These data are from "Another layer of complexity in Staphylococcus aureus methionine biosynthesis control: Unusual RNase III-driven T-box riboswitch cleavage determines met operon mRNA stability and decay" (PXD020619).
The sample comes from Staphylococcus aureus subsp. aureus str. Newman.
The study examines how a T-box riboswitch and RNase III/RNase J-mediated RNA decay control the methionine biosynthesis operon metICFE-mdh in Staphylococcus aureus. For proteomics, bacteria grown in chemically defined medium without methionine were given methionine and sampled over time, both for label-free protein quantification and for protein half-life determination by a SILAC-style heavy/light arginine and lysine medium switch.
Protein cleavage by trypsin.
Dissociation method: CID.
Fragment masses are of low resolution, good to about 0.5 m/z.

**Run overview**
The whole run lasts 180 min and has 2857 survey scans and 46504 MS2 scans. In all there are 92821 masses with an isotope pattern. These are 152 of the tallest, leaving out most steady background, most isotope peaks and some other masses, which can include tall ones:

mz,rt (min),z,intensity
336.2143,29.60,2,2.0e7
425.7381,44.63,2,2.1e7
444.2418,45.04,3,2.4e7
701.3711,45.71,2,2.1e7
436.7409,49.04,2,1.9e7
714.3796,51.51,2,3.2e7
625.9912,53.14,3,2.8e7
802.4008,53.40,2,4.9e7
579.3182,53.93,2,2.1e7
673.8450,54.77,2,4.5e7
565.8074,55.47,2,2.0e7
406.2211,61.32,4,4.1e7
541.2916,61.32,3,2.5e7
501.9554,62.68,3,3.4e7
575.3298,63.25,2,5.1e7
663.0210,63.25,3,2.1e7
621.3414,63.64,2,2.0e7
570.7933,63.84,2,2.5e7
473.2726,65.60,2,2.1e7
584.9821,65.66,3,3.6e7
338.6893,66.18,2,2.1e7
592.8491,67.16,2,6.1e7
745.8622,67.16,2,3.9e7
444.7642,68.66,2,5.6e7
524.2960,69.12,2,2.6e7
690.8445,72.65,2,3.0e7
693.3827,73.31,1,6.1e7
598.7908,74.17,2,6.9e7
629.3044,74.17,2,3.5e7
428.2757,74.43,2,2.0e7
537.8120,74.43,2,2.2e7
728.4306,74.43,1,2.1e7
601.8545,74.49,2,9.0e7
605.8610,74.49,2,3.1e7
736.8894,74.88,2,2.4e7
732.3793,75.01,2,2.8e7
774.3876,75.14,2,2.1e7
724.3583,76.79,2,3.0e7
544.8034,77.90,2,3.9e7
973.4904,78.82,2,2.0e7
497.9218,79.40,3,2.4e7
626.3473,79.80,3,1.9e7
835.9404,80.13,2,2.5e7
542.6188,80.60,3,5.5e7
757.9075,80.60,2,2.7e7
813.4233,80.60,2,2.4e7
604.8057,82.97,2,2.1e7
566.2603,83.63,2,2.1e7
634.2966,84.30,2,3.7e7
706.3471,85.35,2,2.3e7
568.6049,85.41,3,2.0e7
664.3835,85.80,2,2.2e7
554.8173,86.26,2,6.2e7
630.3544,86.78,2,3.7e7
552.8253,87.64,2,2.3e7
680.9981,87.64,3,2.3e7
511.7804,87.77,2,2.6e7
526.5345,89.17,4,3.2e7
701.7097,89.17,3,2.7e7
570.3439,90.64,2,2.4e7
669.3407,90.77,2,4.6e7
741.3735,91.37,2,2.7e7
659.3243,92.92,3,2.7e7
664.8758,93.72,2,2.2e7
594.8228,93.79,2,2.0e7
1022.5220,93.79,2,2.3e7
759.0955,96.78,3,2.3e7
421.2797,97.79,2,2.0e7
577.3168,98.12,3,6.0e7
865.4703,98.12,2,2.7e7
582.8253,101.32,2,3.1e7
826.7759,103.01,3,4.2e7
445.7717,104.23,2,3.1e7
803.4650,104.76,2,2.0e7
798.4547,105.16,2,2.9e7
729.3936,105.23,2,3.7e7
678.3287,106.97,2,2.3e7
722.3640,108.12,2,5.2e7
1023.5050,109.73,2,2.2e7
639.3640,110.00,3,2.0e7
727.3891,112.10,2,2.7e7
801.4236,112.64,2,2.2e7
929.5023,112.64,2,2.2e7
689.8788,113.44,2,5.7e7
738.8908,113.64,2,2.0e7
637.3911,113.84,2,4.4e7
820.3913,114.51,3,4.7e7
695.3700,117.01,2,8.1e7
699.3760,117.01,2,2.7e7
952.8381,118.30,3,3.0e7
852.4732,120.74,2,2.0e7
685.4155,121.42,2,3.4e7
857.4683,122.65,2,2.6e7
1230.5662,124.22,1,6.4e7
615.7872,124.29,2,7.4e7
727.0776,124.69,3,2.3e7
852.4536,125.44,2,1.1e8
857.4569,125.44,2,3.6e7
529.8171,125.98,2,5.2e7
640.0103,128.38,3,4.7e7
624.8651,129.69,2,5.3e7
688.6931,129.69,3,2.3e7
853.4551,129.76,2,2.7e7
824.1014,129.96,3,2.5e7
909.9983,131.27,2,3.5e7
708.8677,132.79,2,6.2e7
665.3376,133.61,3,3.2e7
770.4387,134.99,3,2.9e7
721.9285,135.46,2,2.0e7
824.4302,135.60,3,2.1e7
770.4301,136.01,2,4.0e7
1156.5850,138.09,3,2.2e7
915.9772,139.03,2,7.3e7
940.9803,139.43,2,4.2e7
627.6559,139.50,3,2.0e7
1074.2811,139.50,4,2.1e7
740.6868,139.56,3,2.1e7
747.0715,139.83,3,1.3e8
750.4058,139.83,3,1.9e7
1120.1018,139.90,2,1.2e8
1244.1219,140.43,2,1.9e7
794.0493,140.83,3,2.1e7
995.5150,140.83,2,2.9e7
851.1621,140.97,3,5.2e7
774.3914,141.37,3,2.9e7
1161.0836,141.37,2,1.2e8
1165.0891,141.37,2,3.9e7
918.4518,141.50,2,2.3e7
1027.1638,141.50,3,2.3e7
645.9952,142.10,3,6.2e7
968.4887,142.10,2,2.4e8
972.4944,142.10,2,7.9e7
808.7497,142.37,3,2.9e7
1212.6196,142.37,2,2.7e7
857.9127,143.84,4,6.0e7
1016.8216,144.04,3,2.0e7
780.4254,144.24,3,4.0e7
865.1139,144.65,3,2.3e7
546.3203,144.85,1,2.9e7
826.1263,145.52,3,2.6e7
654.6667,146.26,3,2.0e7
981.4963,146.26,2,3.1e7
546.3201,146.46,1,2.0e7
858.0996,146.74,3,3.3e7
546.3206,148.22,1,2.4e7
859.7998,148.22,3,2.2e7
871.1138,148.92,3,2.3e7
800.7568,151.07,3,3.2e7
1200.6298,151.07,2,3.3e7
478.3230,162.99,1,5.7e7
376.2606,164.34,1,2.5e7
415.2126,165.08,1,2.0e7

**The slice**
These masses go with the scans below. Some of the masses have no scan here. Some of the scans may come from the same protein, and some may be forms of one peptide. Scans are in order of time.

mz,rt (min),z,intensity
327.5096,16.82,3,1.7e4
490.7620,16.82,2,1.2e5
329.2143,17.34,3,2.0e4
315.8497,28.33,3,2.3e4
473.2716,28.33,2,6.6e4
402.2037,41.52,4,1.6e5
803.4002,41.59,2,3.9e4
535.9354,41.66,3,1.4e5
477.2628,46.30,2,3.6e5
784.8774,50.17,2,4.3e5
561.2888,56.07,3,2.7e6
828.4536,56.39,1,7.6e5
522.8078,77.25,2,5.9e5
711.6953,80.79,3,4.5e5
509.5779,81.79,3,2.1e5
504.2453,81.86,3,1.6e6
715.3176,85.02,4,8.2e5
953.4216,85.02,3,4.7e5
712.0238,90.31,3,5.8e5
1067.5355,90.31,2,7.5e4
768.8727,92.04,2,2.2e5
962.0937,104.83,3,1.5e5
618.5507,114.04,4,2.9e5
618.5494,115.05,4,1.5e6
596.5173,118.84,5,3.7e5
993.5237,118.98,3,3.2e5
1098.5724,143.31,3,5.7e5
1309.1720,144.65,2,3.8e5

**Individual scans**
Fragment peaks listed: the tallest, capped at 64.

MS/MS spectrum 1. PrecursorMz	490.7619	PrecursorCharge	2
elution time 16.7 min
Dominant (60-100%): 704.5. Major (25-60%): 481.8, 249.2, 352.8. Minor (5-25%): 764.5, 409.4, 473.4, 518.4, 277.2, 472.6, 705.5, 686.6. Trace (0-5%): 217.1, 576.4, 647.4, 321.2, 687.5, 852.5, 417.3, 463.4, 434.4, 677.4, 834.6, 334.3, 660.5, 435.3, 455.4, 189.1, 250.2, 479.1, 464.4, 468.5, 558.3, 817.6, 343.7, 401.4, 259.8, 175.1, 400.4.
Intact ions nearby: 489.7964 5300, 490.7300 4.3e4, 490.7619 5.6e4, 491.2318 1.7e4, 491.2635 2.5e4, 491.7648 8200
Peak labels:
417.3  y3
518.4  y4
647.4  y5
704.5  y6
352.8  y6^2
409.4  y7^2
277.2  b2
334.3  b3
463.4  b4
834.6  b7
686.6  y6-H2O
660.5  b6-H2O
249.2  a2
481.8  prec-H2O^2
705.5  y6 iso1
Leading candidate: YIGETNRK
Conf.: very strong

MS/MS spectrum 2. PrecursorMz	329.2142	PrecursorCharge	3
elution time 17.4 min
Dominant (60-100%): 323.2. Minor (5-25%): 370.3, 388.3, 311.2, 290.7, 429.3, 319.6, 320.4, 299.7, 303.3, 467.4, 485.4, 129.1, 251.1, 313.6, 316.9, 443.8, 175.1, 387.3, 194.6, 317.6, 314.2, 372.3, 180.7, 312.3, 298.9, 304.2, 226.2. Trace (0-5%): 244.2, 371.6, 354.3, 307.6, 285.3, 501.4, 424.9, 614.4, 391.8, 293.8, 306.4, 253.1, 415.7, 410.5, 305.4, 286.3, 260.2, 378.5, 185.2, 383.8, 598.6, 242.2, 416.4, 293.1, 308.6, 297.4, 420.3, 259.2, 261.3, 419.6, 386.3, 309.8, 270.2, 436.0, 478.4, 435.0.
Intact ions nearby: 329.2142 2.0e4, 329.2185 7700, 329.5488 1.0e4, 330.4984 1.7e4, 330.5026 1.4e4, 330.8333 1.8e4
Peak labels:
244.2  y2
372.3  y3
485.4  y4
598.6  y5
299.7  y5^2
388.3  b3
501.4  b4
614.4  b5
129.1  y1-H2O
370.3  b3-H2O
251.1  b2 or b4^2
323.2  prec-H2O^3
Leading candidate: HIHILKPK
Conf.: very strong

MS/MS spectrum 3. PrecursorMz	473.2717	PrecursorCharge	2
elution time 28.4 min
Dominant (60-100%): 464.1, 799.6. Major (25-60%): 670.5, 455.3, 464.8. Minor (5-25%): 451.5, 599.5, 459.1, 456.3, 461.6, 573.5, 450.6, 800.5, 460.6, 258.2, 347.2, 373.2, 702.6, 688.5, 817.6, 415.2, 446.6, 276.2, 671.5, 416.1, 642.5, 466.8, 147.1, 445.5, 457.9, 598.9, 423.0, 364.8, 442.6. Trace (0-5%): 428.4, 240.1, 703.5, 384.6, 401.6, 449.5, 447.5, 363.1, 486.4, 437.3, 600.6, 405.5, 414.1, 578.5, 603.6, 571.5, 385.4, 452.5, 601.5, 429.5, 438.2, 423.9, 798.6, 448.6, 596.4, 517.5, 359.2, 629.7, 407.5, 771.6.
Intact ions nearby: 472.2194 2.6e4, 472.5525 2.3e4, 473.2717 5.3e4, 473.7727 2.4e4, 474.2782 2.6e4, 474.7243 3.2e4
Peak labels:
147.1  y1
276.2  y2
347.2  y3
460.6  y4
573.5  y5
688.5  y6
258.2  b2
373.2  b3
486.4  b4
599.5  b5
670.5  b6
799.6  b7
464.1  prec-H2O^2
600.6  b5 iso1
800.5  b7 iso1
Leading candidate: TRDLLAEK
Conf.: very strong

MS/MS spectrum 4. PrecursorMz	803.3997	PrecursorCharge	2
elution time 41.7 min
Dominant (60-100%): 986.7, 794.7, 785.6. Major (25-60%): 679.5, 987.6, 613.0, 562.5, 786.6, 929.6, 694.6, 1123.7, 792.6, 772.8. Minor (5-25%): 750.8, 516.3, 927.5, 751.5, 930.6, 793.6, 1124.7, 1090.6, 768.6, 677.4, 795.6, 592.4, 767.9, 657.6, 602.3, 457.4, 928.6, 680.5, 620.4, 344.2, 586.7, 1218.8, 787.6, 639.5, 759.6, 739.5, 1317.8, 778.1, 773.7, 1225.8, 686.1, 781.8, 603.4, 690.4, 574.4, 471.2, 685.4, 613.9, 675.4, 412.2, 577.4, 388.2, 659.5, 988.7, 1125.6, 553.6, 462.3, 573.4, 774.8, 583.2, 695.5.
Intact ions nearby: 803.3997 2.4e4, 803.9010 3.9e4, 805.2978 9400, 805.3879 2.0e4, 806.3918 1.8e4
Peak labels:
388.2  y3
516.3  y4
679.5  y5
792.6  y6
929.6  y7
986.7  y8
1123.7  y9
562.5  y9^2
613.0  y10^2
694.6  y11^2
767.9  y12^2
620.4  b5
677.4  b6
927.5  b8
1090.6  b9
1218.8  b10
1317.8  b11
602.3  b5-H2O
592.4  a5
794.7  prec-H2O^2
680.5  y5 iso1
793.6  y6 iso1
928.6  b8 iso1
930.6  y7 iso1
987.6  y8 iso1
1124.7  y9 iso1
Leading candidate: AFYTHGHLYQVNR
Conf.: very strong

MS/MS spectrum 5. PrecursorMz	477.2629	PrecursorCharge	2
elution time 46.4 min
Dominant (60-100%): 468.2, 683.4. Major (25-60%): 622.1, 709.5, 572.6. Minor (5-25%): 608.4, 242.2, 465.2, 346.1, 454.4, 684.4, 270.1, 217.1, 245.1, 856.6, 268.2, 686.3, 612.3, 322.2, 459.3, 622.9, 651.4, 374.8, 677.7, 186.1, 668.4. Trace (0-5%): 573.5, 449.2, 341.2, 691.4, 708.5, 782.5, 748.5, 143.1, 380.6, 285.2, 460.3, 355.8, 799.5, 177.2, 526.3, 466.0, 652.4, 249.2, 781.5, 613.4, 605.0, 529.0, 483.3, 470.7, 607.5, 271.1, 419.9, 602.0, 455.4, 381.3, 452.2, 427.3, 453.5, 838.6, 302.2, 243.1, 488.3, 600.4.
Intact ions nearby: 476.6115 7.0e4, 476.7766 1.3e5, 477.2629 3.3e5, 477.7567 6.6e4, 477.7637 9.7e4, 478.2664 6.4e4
Peak labels:
268.2  y2
608.4  y5
709.5  y6
856.6  y7
245.1  b2
346.1  b3
686.3  b6
799.5  b7
691.4  y6-H2O
668.4  b6-H2O
781.5  b7-H2O
217.1  a2
468.2  prec-H2O^2
Leading candidate: PFTPNEIK[+8.0142]
Conf.: very strong

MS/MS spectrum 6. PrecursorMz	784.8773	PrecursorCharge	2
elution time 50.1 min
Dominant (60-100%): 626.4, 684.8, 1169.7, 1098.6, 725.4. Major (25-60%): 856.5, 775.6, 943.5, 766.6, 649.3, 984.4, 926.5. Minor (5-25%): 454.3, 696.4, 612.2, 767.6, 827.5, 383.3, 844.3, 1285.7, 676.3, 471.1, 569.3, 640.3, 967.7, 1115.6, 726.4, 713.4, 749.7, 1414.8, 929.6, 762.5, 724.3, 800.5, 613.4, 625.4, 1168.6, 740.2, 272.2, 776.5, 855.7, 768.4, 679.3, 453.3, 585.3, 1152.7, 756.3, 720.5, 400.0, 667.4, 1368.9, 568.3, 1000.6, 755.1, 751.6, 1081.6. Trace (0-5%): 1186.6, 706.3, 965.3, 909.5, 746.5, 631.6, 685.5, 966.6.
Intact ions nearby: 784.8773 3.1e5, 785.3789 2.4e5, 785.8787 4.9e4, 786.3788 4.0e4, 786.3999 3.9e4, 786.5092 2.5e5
Peak labels:
383.3  y3
569.3  y5
626.4  y6
725.4  y7
856.5  y8
1098.6  y10
1169.7  y11
649.3  y12^2
684.8  y13^2
749.7  y14^2
272.2  b3
471.1  b5
585.3  b6
713.4  b7
844.3  b8
943.5  b9
1000.6  b10
1115.6  b11
1186.6  b12
1285.7  b13
1414.8  b14
966.6  y9-H2O
1081.6  y10-NH3
1152.7  y11-NH3
453.3  b5-H2O
568.3  b6-NH3
696.4  b7-NH3
926.5  b9-NH3
1168.6  b12-H2O
454.3  b5-NH3 or y4
775.6  prec-H2O^2
726.4  y7 iso1
Leading candidate: AEAQANQMVGDAVEK[+8.0142]
Conf.: very strong

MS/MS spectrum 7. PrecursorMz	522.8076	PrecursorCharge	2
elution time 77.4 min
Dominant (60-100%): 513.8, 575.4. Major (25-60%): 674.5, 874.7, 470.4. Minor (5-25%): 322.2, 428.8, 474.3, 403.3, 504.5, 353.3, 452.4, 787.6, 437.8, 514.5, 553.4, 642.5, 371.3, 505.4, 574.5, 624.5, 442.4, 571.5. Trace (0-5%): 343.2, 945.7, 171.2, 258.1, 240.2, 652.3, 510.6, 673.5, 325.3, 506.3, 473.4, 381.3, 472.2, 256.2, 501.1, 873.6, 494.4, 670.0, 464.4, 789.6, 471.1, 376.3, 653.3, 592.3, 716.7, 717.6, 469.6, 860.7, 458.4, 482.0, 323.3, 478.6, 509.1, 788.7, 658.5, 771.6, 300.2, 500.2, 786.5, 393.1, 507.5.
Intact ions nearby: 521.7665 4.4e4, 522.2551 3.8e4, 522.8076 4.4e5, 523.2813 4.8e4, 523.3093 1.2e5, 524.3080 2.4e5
Peak labels:
256.2  y2
403.3  y3
474.3  y4
575.4  y5
674.5  y6
787.6  y7
874.7  y8
437.8  y8^2
945.7  y9
473.4  y9^2
171.2  b2
371.3  b4
470.4  b5
571.5  b6
642.5  b7
789.6  b8
860.7  b9
428.8  y8-H2O^2
240.2  b3-H2O
353.3  b4-H2O
452.4  b5-H2O
553.4  b6-H2O
624.5  b7-H2O
771.6  b8-H2O
343.2  a4
442.4  a5
513.8  prec-H2O^2
788.7  y7 iso1
Leading candidate: VASLVTAFAR[+10.0083]
Conf.: very strong

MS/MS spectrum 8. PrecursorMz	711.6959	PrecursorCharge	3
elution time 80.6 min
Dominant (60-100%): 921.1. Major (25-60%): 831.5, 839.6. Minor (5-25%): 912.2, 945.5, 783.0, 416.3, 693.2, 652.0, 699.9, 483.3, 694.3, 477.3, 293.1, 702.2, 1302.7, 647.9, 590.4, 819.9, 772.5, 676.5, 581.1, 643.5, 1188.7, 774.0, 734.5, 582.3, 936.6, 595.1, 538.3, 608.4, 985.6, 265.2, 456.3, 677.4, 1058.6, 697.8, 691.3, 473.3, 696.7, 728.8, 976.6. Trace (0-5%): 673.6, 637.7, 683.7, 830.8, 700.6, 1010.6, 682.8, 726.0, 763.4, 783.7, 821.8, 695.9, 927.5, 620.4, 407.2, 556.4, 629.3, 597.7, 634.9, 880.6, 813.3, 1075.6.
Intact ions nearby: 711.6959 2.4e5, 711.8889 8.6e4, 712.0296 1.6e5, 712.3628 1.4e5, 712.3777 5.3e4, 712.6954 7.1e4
Peak labels:
477.3  y4
590.4  y5
734.5  y7
831.5  y8
416.3  y8^2
945.5  y9
473.3  y9^2
1058.6  y10
647.9  y12^2
726.0  y14^2
783.0  y15^2
839.6  y16^2
921.1  y17^2
985.6  y18^2
293.1  b2
456.3  b3
1075.6  b9
538.3  b9^2
1188.7  b10
1302.7  b11
652.0  b11^2
700.6  b12^2
728.8  b13^2
772.5  b14^2
936.6  b17^2
912.2  y17-H2O^2
265.2  a2
Leading candidate: YEYINGVHVINPGSISQSR
Conf.: very strong

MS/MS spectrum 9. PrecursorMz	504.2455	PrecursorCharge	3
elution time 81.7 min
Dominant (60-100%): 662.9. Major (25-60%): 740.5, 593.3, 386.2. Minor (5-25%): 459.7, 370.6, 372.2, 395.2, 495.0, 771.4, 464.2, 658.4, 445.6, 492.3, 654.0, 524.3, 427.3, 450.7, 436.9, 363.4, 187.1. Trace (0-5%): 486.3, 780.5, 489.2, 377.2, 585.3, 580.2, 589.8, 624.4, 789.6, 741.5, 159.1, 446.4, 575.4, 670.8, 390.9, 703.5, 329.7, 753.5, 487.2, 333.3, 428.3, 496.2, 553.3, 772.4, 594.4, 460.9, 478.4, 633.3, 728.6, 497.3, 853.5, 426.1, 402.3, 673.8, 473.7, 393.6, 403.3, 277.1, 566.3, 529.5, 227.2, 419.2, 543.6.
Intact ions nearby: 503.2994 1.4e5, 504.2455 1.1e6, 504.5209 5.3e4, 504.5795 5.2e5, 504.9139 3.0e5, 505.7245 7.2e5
Peak labels:
333.3  y3
464.2  y4
593.3  y5
740.5  y6
370.6  y6^2
853.5  y7
427.3  y7^2
662.9  y11^2
187.1  b2
658.4  b6
329.7  b6^2
771.4  b7
386.2  b7^2
459.7  b8^2
524.3  b9^2
589.8  b10^2
575.4  y5-H2O
159.1  a2
372.2  a4
594.4  y5 iso1
741.5  y6 iso1
772.4  b7 iso1
Leading candidate: DAGREELFEMSVK
Conf.: very strong

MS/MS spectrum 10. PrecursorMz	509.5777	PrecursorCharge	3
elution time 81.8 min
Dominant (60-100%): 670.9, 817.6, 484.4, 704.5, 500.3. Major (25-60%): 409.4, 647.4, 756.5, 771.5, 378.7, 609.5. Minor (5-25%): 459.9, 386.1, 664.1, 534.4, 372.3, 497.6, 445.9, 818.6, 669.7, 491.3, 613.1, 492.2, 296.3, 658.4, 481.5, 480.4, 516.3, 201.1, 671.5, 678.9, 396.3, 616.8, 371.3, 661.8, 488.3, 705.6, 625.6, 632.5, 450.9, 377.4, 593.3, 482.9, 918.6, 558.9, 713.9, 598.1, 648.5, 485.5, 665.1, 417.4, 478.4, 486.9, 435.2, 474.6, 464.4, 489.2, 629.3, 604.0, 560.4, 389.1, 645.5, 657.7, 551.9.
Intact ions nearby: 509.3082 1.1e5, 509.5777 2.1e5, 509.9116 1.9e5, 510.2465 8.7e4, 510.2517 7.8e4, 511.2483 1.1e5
Compared with scan 9, this peptide measures about 16.00 Da heavier. The peaks in common include that scan's b6, b7 and b8^2. Shifted by that mass, divided by the ion's charge: scan 9's b10^2 to 598.1, y4 to 480.4, y5 to 609.5, y6 to 756.5, y6^2 to 378.7.
Peak labels:
480.4  y4
609.5  y5
756.5  y6
378.7  y6^2
435.2  y7^2
670.9  y11^2
658.4  b6
771.5  b7
918.6  b8
459.9  b8^2
598.1  b10^2
377.4  b7-H2O^2
450.9  b8-H2O^2
632.5  b11-H2O^2
372.3  a4
Leading candidate: DAGREELFEM[+15.9949]SVK
Conf.: very strong

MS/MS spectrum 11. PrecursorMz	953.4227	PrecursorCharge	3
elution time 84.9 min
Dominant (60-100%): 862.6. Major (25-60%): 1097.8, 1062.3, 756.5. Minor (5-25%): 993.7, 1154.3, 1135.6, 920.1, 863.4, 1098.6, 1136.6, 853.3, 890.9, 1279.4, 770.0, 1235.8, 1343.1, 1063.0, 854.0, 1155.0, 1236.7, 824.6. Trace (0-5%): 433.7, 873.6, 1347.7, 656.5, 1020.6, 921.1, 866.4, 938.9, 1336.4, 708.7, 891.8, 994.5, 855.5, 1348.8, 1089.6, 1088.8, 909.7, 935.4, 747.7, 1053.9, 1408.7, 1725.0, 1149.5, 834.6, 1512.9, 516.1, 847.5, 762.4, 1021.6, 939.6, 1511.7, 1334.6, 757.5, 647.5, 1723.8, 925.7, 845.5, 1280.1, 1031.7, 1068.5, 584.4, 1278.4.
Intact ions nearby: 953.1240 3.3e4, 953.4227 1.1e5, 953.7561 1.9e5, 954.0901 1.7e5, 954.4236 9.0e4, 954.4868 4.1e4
Peak labels:
866.4  y6
433.7  y6^2
1068.5  y8
656.5  y10^2
1511.7  y12
756.5  y12^2
1723.8  y14
862.6  y14^2
993.7  y16^2
1062.3  y17^2
1097.8  y18^2
1154.3  y19^2
770.0  y19^3
1235.8  y20^2
1279.4  y21^2
853.3  y21^3
890.9  y22^3
873.6  b8
1020.6  b9
1135.6  b10
1347.7  b12
855.5  b8-H2O
920.1  y15^2 or y23^3
1021.6  b9 iso1
1136.6  b10 iso1
1348.8  b12 iso1
Leading candidate: TSLSYIAHFDPDAENESDENRYER
Conf.: very strong

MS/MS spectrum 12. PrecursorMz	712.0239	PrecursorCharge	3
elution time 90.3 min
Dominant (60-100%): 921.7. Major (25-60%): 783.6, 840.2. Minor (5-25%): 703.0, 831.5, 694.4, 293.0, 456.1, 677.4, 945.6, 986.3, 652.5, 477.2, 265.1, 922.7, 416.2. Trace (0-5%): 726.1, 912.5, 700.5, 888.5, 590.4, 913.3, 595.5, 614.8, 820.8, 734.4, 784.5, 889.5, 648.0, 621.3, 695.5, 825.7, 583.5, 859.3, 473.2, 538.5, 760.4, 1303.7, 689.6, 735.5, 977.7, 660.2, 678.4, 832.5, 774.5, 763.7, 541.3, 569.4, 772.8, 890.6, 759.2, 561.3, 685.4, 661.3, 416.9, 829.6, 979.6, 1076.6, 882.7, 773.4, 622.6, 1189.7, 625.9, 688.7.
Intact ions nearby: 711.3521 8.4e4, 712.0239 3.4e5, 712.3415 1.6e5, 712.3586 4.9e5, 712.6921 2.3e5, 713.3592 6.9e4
Relative to scan 8, this peptide measures about 0.98 Da heavier. The peaks in common include that scan's y4, y5, y7, y8, y9, y9^2, y12^2 and y14^2.
Peak labels:
477.2  y4
590.4  y5
677.4  y6
734.4  y7
831.5  y8
945.6  y9
473.2  y9^2
648.0  y12^2
726.1  y14^2
783.6  y15^2
921.7  y17^2
293.0  b2
456.1  b3
569.4  b4
1076.6  b9
595.5  b10^2
1303.7  b11
652.5  b11^2
265.1  a2
840.2  y16^2 or b7
678.4  y6 iso1
832.5  y8 iso1
Leading candidate: YEYIN[+0.9840]GVHVINPGSISQSR
Conf.: strong

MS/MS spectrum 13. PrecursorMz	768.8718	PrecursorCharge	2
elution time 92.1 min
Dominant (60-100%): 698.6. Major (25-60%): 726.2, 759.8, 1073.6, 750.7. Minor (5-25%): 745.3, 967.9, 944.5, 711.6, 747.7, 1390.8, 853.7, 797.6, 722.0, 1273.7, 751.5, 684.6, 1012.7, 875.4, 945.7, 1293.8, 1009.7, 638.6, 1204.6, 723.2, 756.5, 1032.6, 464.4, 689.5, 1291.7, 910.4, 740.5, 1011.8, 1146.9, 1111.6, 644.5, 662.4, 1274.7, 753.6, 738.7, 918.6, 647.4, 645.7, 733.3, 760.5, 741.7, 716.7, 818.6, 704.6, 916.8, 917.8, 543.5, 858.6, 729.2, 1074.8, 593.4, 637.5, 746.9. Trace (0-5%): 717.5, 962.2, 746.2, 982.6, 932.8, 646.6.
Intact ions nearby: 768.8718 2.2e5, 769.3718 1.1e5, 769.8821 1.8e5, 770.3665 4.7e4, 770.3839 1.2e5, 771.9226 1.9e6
Relative to scan 9, this peptide measures about 26.01 Da heavier. Shared peaks include scan 9's y4, y5, y6 and y7. Moved by the same mass: scan 9's b6 to 684.6, b7 to 797.6.
Peak labels:
464.4  y4
593.4  y5
740.5  y6
853.7  y7
982.6  y8
1111.6  y9
698.6  y12^2
684.6  b6
797.6  b7
944.5  b8
1073.6  b9
1204.6  b10
1291.7  b11
1390.8  b12
689.5  y12-H2O^2
1273.7  b11-H2O
759.8  prec-H2O^2
945.7  b8 iso1
1074.8  b9 iso1
Leading candidate: [+26.0157]-DAGREELFEMSVK
Conf.: moderate

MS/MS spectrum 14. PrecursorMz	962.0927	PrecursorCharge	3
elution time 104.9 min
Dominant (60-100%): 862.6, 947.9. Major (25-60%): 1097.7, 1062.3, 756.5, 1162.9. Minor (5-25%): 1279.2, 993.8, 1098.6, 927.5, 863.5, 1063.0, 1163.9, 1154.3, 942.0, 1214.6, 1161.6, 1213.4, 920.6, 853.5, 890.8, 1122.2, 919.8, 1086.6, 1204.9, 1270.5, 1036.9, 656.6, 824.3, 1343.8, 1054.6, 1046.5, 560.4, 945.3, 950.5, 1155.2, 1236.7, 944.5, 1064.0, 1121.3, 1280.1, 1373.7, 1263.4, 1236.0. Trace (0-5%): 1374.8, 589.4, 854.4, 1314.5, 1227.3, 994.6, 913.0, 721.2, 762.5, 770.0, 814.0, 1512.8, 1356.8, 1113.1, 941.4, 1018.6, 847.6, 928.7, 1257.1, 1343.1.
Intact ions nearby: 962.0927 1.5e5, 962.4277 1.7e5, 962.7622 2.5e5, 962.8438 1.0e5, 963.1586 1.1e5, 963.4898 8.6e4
Relative to scan 11, the neutral mass is about 26.01 Da heavier. Shared peaks include that scan's y12^2, y14^2, y16^2, y17^2, y18^2, y19^2, y21^2 and y22^3. Shifted by that mass: scan 11's b9 to 1046.5, b10 to 1161.6, b12 to 1373.7.
Peak labels:
756.5  y12^2
814.0  y13^2
862.6  y14^2
993.8  y16^2
1062.3  y17^2
1097.7  y18^2
1154.3  y19^2
1279.2  y21^2
890.8  y22^3
762.5  b7
1046.5  b9
1161.6  b10
1373.7  b12
919.8  y15^2 or y23^3
1374.8  b12 iso1
Leading candidate: [+26.0157]-TSLSYIAHFDPDAENESDENRYER
Conf.: moderate

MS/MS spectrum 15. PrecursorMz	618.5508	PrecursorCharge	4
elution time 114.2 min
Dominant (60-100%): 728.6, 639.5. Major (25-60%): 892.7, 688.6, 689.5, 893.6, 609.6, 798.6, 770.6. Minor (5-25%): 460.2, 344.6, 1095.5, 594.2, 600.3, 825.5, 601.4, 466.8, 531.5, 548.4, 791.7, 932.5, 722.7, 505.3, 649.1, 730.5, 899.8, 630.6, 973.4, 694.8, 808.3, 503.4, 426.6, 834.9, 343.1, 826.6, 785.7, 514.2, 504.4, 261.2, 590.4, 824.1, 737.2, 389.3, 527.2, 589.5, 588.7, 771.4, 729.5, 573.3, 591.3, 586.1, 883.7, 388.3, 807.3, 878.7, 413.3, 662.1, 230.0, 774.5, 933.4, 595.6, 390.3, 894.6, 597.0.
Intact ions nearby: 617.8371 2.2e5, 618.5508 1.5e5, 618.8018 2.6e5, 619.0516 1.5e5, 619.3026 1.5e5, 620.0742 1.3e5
Peak labels: -
Leading candidate: none found

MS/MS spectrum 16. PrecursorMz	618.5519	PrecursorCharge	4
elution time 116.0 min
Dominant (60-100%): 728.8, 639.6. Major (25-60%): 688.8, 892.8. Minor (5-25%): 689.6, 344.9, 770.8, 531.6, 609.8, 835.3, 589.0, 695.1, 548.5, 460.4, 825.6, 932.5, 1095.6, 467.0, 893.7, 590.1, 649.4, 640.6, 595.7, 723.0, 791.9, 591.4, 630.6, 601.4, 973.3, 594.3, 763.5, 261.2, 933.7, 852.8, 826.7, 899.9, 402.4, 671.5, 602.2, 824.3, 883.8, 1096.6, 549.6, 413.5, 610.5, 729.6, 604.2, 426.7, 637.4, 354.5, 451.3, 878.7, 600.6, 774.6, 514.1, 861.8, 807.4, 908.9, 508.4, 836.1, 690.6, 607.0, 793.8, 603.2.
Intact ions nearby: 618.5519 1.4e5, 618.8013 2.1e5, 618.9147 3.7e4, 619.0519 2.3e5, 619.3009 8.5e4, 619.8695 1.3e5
Peak labels:
460.4  y4
591.4  y5
344.9  y6^2
825.6  y7
413.5  y7^2
531.6  y9^2
589.0  y10^2
639.6  y11^2
688.8  y12^2
770.8  y13^2
835.3  y14^2
899.9  y15^2
973.3  y16^2
649.4  y16^3
695.1  y17^3
402.4  b6^2
932.5  b7
467.0  b7^2
1095.6  b8
548.5  b8^2
774.6  b12^2
824.3  b13^2
892.8  b14^2
595.7  b14^3
261.2  a2
671.5  y6-NH3 or b16^3
728.8  y18^3 or b18^3
826.7  y7 iso1
933.7  b7 iso1
1096.6  b8 iso1
Leading candidate: [+26.0157]-VYTHFEEYVTDHVHPMTALR
Conf.: moderate

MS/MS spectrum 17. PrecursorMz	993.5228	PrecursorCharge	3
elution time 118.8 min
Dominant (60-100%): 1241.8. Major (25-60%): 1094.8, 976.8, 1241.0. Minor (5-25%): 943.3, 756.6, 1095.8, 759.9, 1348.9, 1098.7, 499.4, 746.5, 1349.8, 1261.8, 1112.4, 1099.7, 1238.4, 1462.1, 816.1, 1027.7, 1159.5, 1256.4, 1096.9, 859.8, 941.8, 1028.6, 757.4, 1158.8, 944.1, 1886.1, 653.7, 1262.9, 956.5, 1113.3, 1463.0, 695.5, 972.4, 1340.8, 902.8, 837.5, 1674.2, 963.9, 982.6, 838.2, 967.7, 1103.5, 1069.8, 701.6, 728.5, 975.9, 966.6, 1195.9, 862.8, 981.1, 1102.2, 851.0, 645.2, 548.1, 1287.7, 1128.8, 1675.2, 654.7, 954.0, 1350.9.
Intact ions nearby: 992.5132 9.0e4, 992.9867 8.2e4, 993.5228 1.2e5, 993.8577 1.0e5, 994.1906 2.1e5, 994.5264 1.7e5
Peak labels:
695.5  y5
1027.7  y8
1098.7  y9
1261.8  y10
1348.9  y11
837.5  y14^2
943.3  y16^2
1112.4  y19^2
1241.0  y21^2
499.4  b4
756.6  b6
966.6  b8
1094.8  b9
548.1  b9^2
653.7  b11^2
759.9  b13^2
816.1  b14^2
859.8  b15^2
976.8  b17^2
967.7  b17-H2O^2
757.4  b6 iso1
1095.8  b9 iso1
1099.7  y9 iso1
1262.9  y10 iso1
1349.8  y11 iso1
Leading candidate: VRQDKEPLKPNPDLSYAANFLYMLR
Conf.: weak
Runners-up: VRQDKEPIKPNPDLSYAANFLYMLR (weak)

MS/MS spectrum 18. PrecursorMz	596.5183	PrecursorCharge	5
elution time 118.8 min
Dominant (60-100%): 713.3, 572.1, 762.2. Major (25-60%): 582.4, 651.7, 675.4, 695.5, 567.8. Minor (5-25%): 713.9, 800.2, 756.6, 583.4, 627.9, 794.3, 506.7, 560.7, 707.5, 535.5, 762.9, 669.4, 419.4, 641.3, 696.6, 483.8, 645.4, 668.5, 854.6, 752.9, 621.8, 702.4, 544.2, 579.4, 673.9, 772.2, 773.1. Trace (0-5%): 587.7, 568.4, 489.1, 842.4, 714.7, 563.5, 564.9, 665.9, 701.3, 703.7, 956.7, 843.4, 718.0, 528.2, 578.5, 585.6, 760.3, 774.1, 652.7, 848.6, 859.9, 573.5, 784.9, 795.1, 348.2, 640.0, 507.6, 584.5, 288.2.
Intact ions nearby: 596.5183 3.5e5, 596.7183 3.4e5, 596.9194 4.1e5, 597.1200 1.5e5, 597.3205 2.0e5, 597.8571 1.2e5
Peak labels:
288.2  y2
419.4  y3
582.4  y4
695.5  y5
956.7  y7
756.6  b6
506.7  b13^3
627.9  b16^3
651.7  b17^3
713.3  b19^3
762.2  b20^3
800.2  b21^3
583.4  y4 iso1
696.6  y5 iso1
Leading candidate: VRQDKEPLKPNPDLSYAANFLYMLR
Conf.: weak
Runners-up: VRQDKEPIKPNPDLSYAANFLYMLR (weak)

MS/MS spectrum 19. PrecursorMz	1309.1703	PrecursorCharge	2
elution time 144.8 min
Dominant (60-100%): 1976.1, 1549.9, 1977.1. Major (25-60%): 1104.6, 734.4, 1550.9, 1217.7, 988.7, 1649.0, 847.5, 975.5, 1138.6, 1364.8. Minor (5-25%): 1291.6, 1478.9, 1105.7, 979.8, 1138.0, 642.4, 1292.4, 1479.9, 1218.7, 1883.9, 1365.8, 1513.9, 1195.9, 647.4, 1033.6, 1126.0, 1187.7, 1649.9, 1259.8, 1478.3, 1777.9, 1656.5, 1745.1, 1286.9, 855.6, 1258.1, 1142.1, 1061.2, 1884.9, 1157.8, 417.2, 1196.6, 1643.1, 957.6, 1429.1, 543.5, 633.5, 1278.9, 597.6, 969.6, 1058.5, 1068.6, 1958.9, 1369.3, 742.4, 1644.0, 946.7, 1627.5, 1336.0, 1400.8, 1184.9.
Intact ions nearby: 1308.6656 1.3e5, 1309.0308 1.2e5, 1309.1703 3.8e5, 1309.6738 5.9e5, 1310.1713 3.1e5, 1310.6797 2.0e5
Peak labels:
417.2  y3
647.4  y5
734.4  y6
847.5  y7
975.5  y8
1104.6  y9
1217.7  y10
1364.8  y11
1478.9  y12
1549.9  y13
1649.0  y14
1777.9  y15
1976.1  y17
988.7  y17^2
1138.0  y20^2
1195.9  y21^2
1259.8  y22^2
642.4  b6
969.6  b9
1068.6  b10
1400.8  b13
1513.9  b14
1157.8  b21^2
957.6  y8-H2O
1958.9  y17-NH3
1105.7  y9 iso1
1218.7  y10 iso1
1365.8  y11 iso1
1479.9  y12 iso1
1550.9  y13 iso1
1649.9  y14 iso1
1977.1  y17 iso1
Leading candidate: VKN[+0.9840]GLEPTEVANFLEQLSTEIER
Conf.: strong

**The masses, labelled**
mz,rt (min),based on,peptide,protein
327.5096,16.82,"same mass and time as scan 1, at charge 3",YIGETNRK,citZ
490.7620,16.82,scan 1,YIGETNRK,citZ
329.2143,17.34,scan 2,HIHILKPK,Uncharacterized protein (A0AA40JJY6)
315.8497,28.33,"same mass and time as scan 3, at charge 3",TRDLLAEK,Phosphoesterase (A0A0H3K885)
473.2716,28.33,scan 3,TRDLLAEK,Phosphoesterase (A0A0H3K885)
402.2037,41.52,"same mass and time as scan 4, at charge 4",AFYTHGHLYQVNR,Phosphoesterase (A0A0H3K885)
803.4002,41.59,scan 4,AFYTHGHLYQVNR,Phosphoesterase (A0A0H3K885)
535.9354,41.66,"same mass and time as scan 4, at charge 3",AFYTHGHLYQVNR,Phosphoesterase (A0A0H3K885)
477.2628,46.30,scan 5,PFTPNEIK[+8.0142],Uncharacterized protein (A0A0H3KFX5)
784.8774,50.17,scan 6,AEAQANQMVGDAVEK[+8.0142],Uncharacterized protein (A0A0H3KFX5)
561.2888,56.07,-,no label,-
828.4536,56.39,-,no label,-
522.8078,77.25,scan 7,VASLVTAFAR[+10.0083],citZ
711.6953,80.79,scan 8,YEYINGVHVINPGSISQSR,Phosphoesterase (A0A0H3K885)
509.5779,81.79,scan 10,DAGREELFEM[+15.9949]SVK,citZ
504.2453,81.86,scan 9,DAGREELFEMSVK,citZ
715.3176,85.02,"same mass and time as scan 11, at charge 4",TSLSYIAHFDPDAENESDENRYER,citZ
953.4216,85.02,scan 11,TSLSYIAHFDPDAENESDENRYER,citZ
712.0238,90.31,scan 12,YEYIN[+0.9840]GVHVINPGSISQSR,Phosphoesterase (A0A0H3K885)
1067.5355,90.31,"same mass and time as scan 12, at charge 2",YEYIN[+0.9840]GVHVINPGSISQSR,Phosphoesterase (A0A0H3K885)
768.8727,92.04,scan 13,[+26.0157]-DAGREELFEMSVK (uncertain),"citZ, if the peptide is right"
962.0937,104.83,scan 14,[+26.0157]-TSLSYIAHFDPDAENESDENRYER (uncertain),"citZ, if the peptide is right"
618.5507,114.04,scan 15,no label,-
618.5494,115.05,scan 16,[+26.0157]-VYTHFEEYVTDHVHPMTALR (uncertain),"citZ, if the peptide is right"
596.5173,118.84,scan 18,VRQDKEPLKPNPDLSYAANFLYMLR (I or L uncertain),citZ
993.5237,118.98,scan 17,VRQDKEPLKPNPDLSYAANFLYMLR (I or L uncertain),citZ
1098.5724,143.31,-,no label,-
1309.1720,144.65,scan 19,VKN[+0.9840]GLEPTEVANFLEQLSTEIER,Uncharacterized protein (A0A0H3KFX5)

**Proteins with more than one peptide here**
- Scans 1, 7, 9, 10, 11, 17 and 18: 5 peptides of Citrate synthase (citZ, A0A0H3K8Z0). These scans cover residues 97-120, 128-162, 281-293 and 358-365 of its 373 residues. Scans 13, 14 and 16 may belong here too.
- Scans 3, 4, 8 and 12: 3 peptides of Phosphoesterase (NWMN_1065, A0A0H3K885). These scans cover residues 74-94 and 113-131 of its 167 residues.
- Scans 5, 6 and 19: 3 peptides of Uncharacterized protein (NWMN_1102, A0A0H3KFX5). These scans cover residues 2-9, 16-38 and 96-110 of its 205 residues.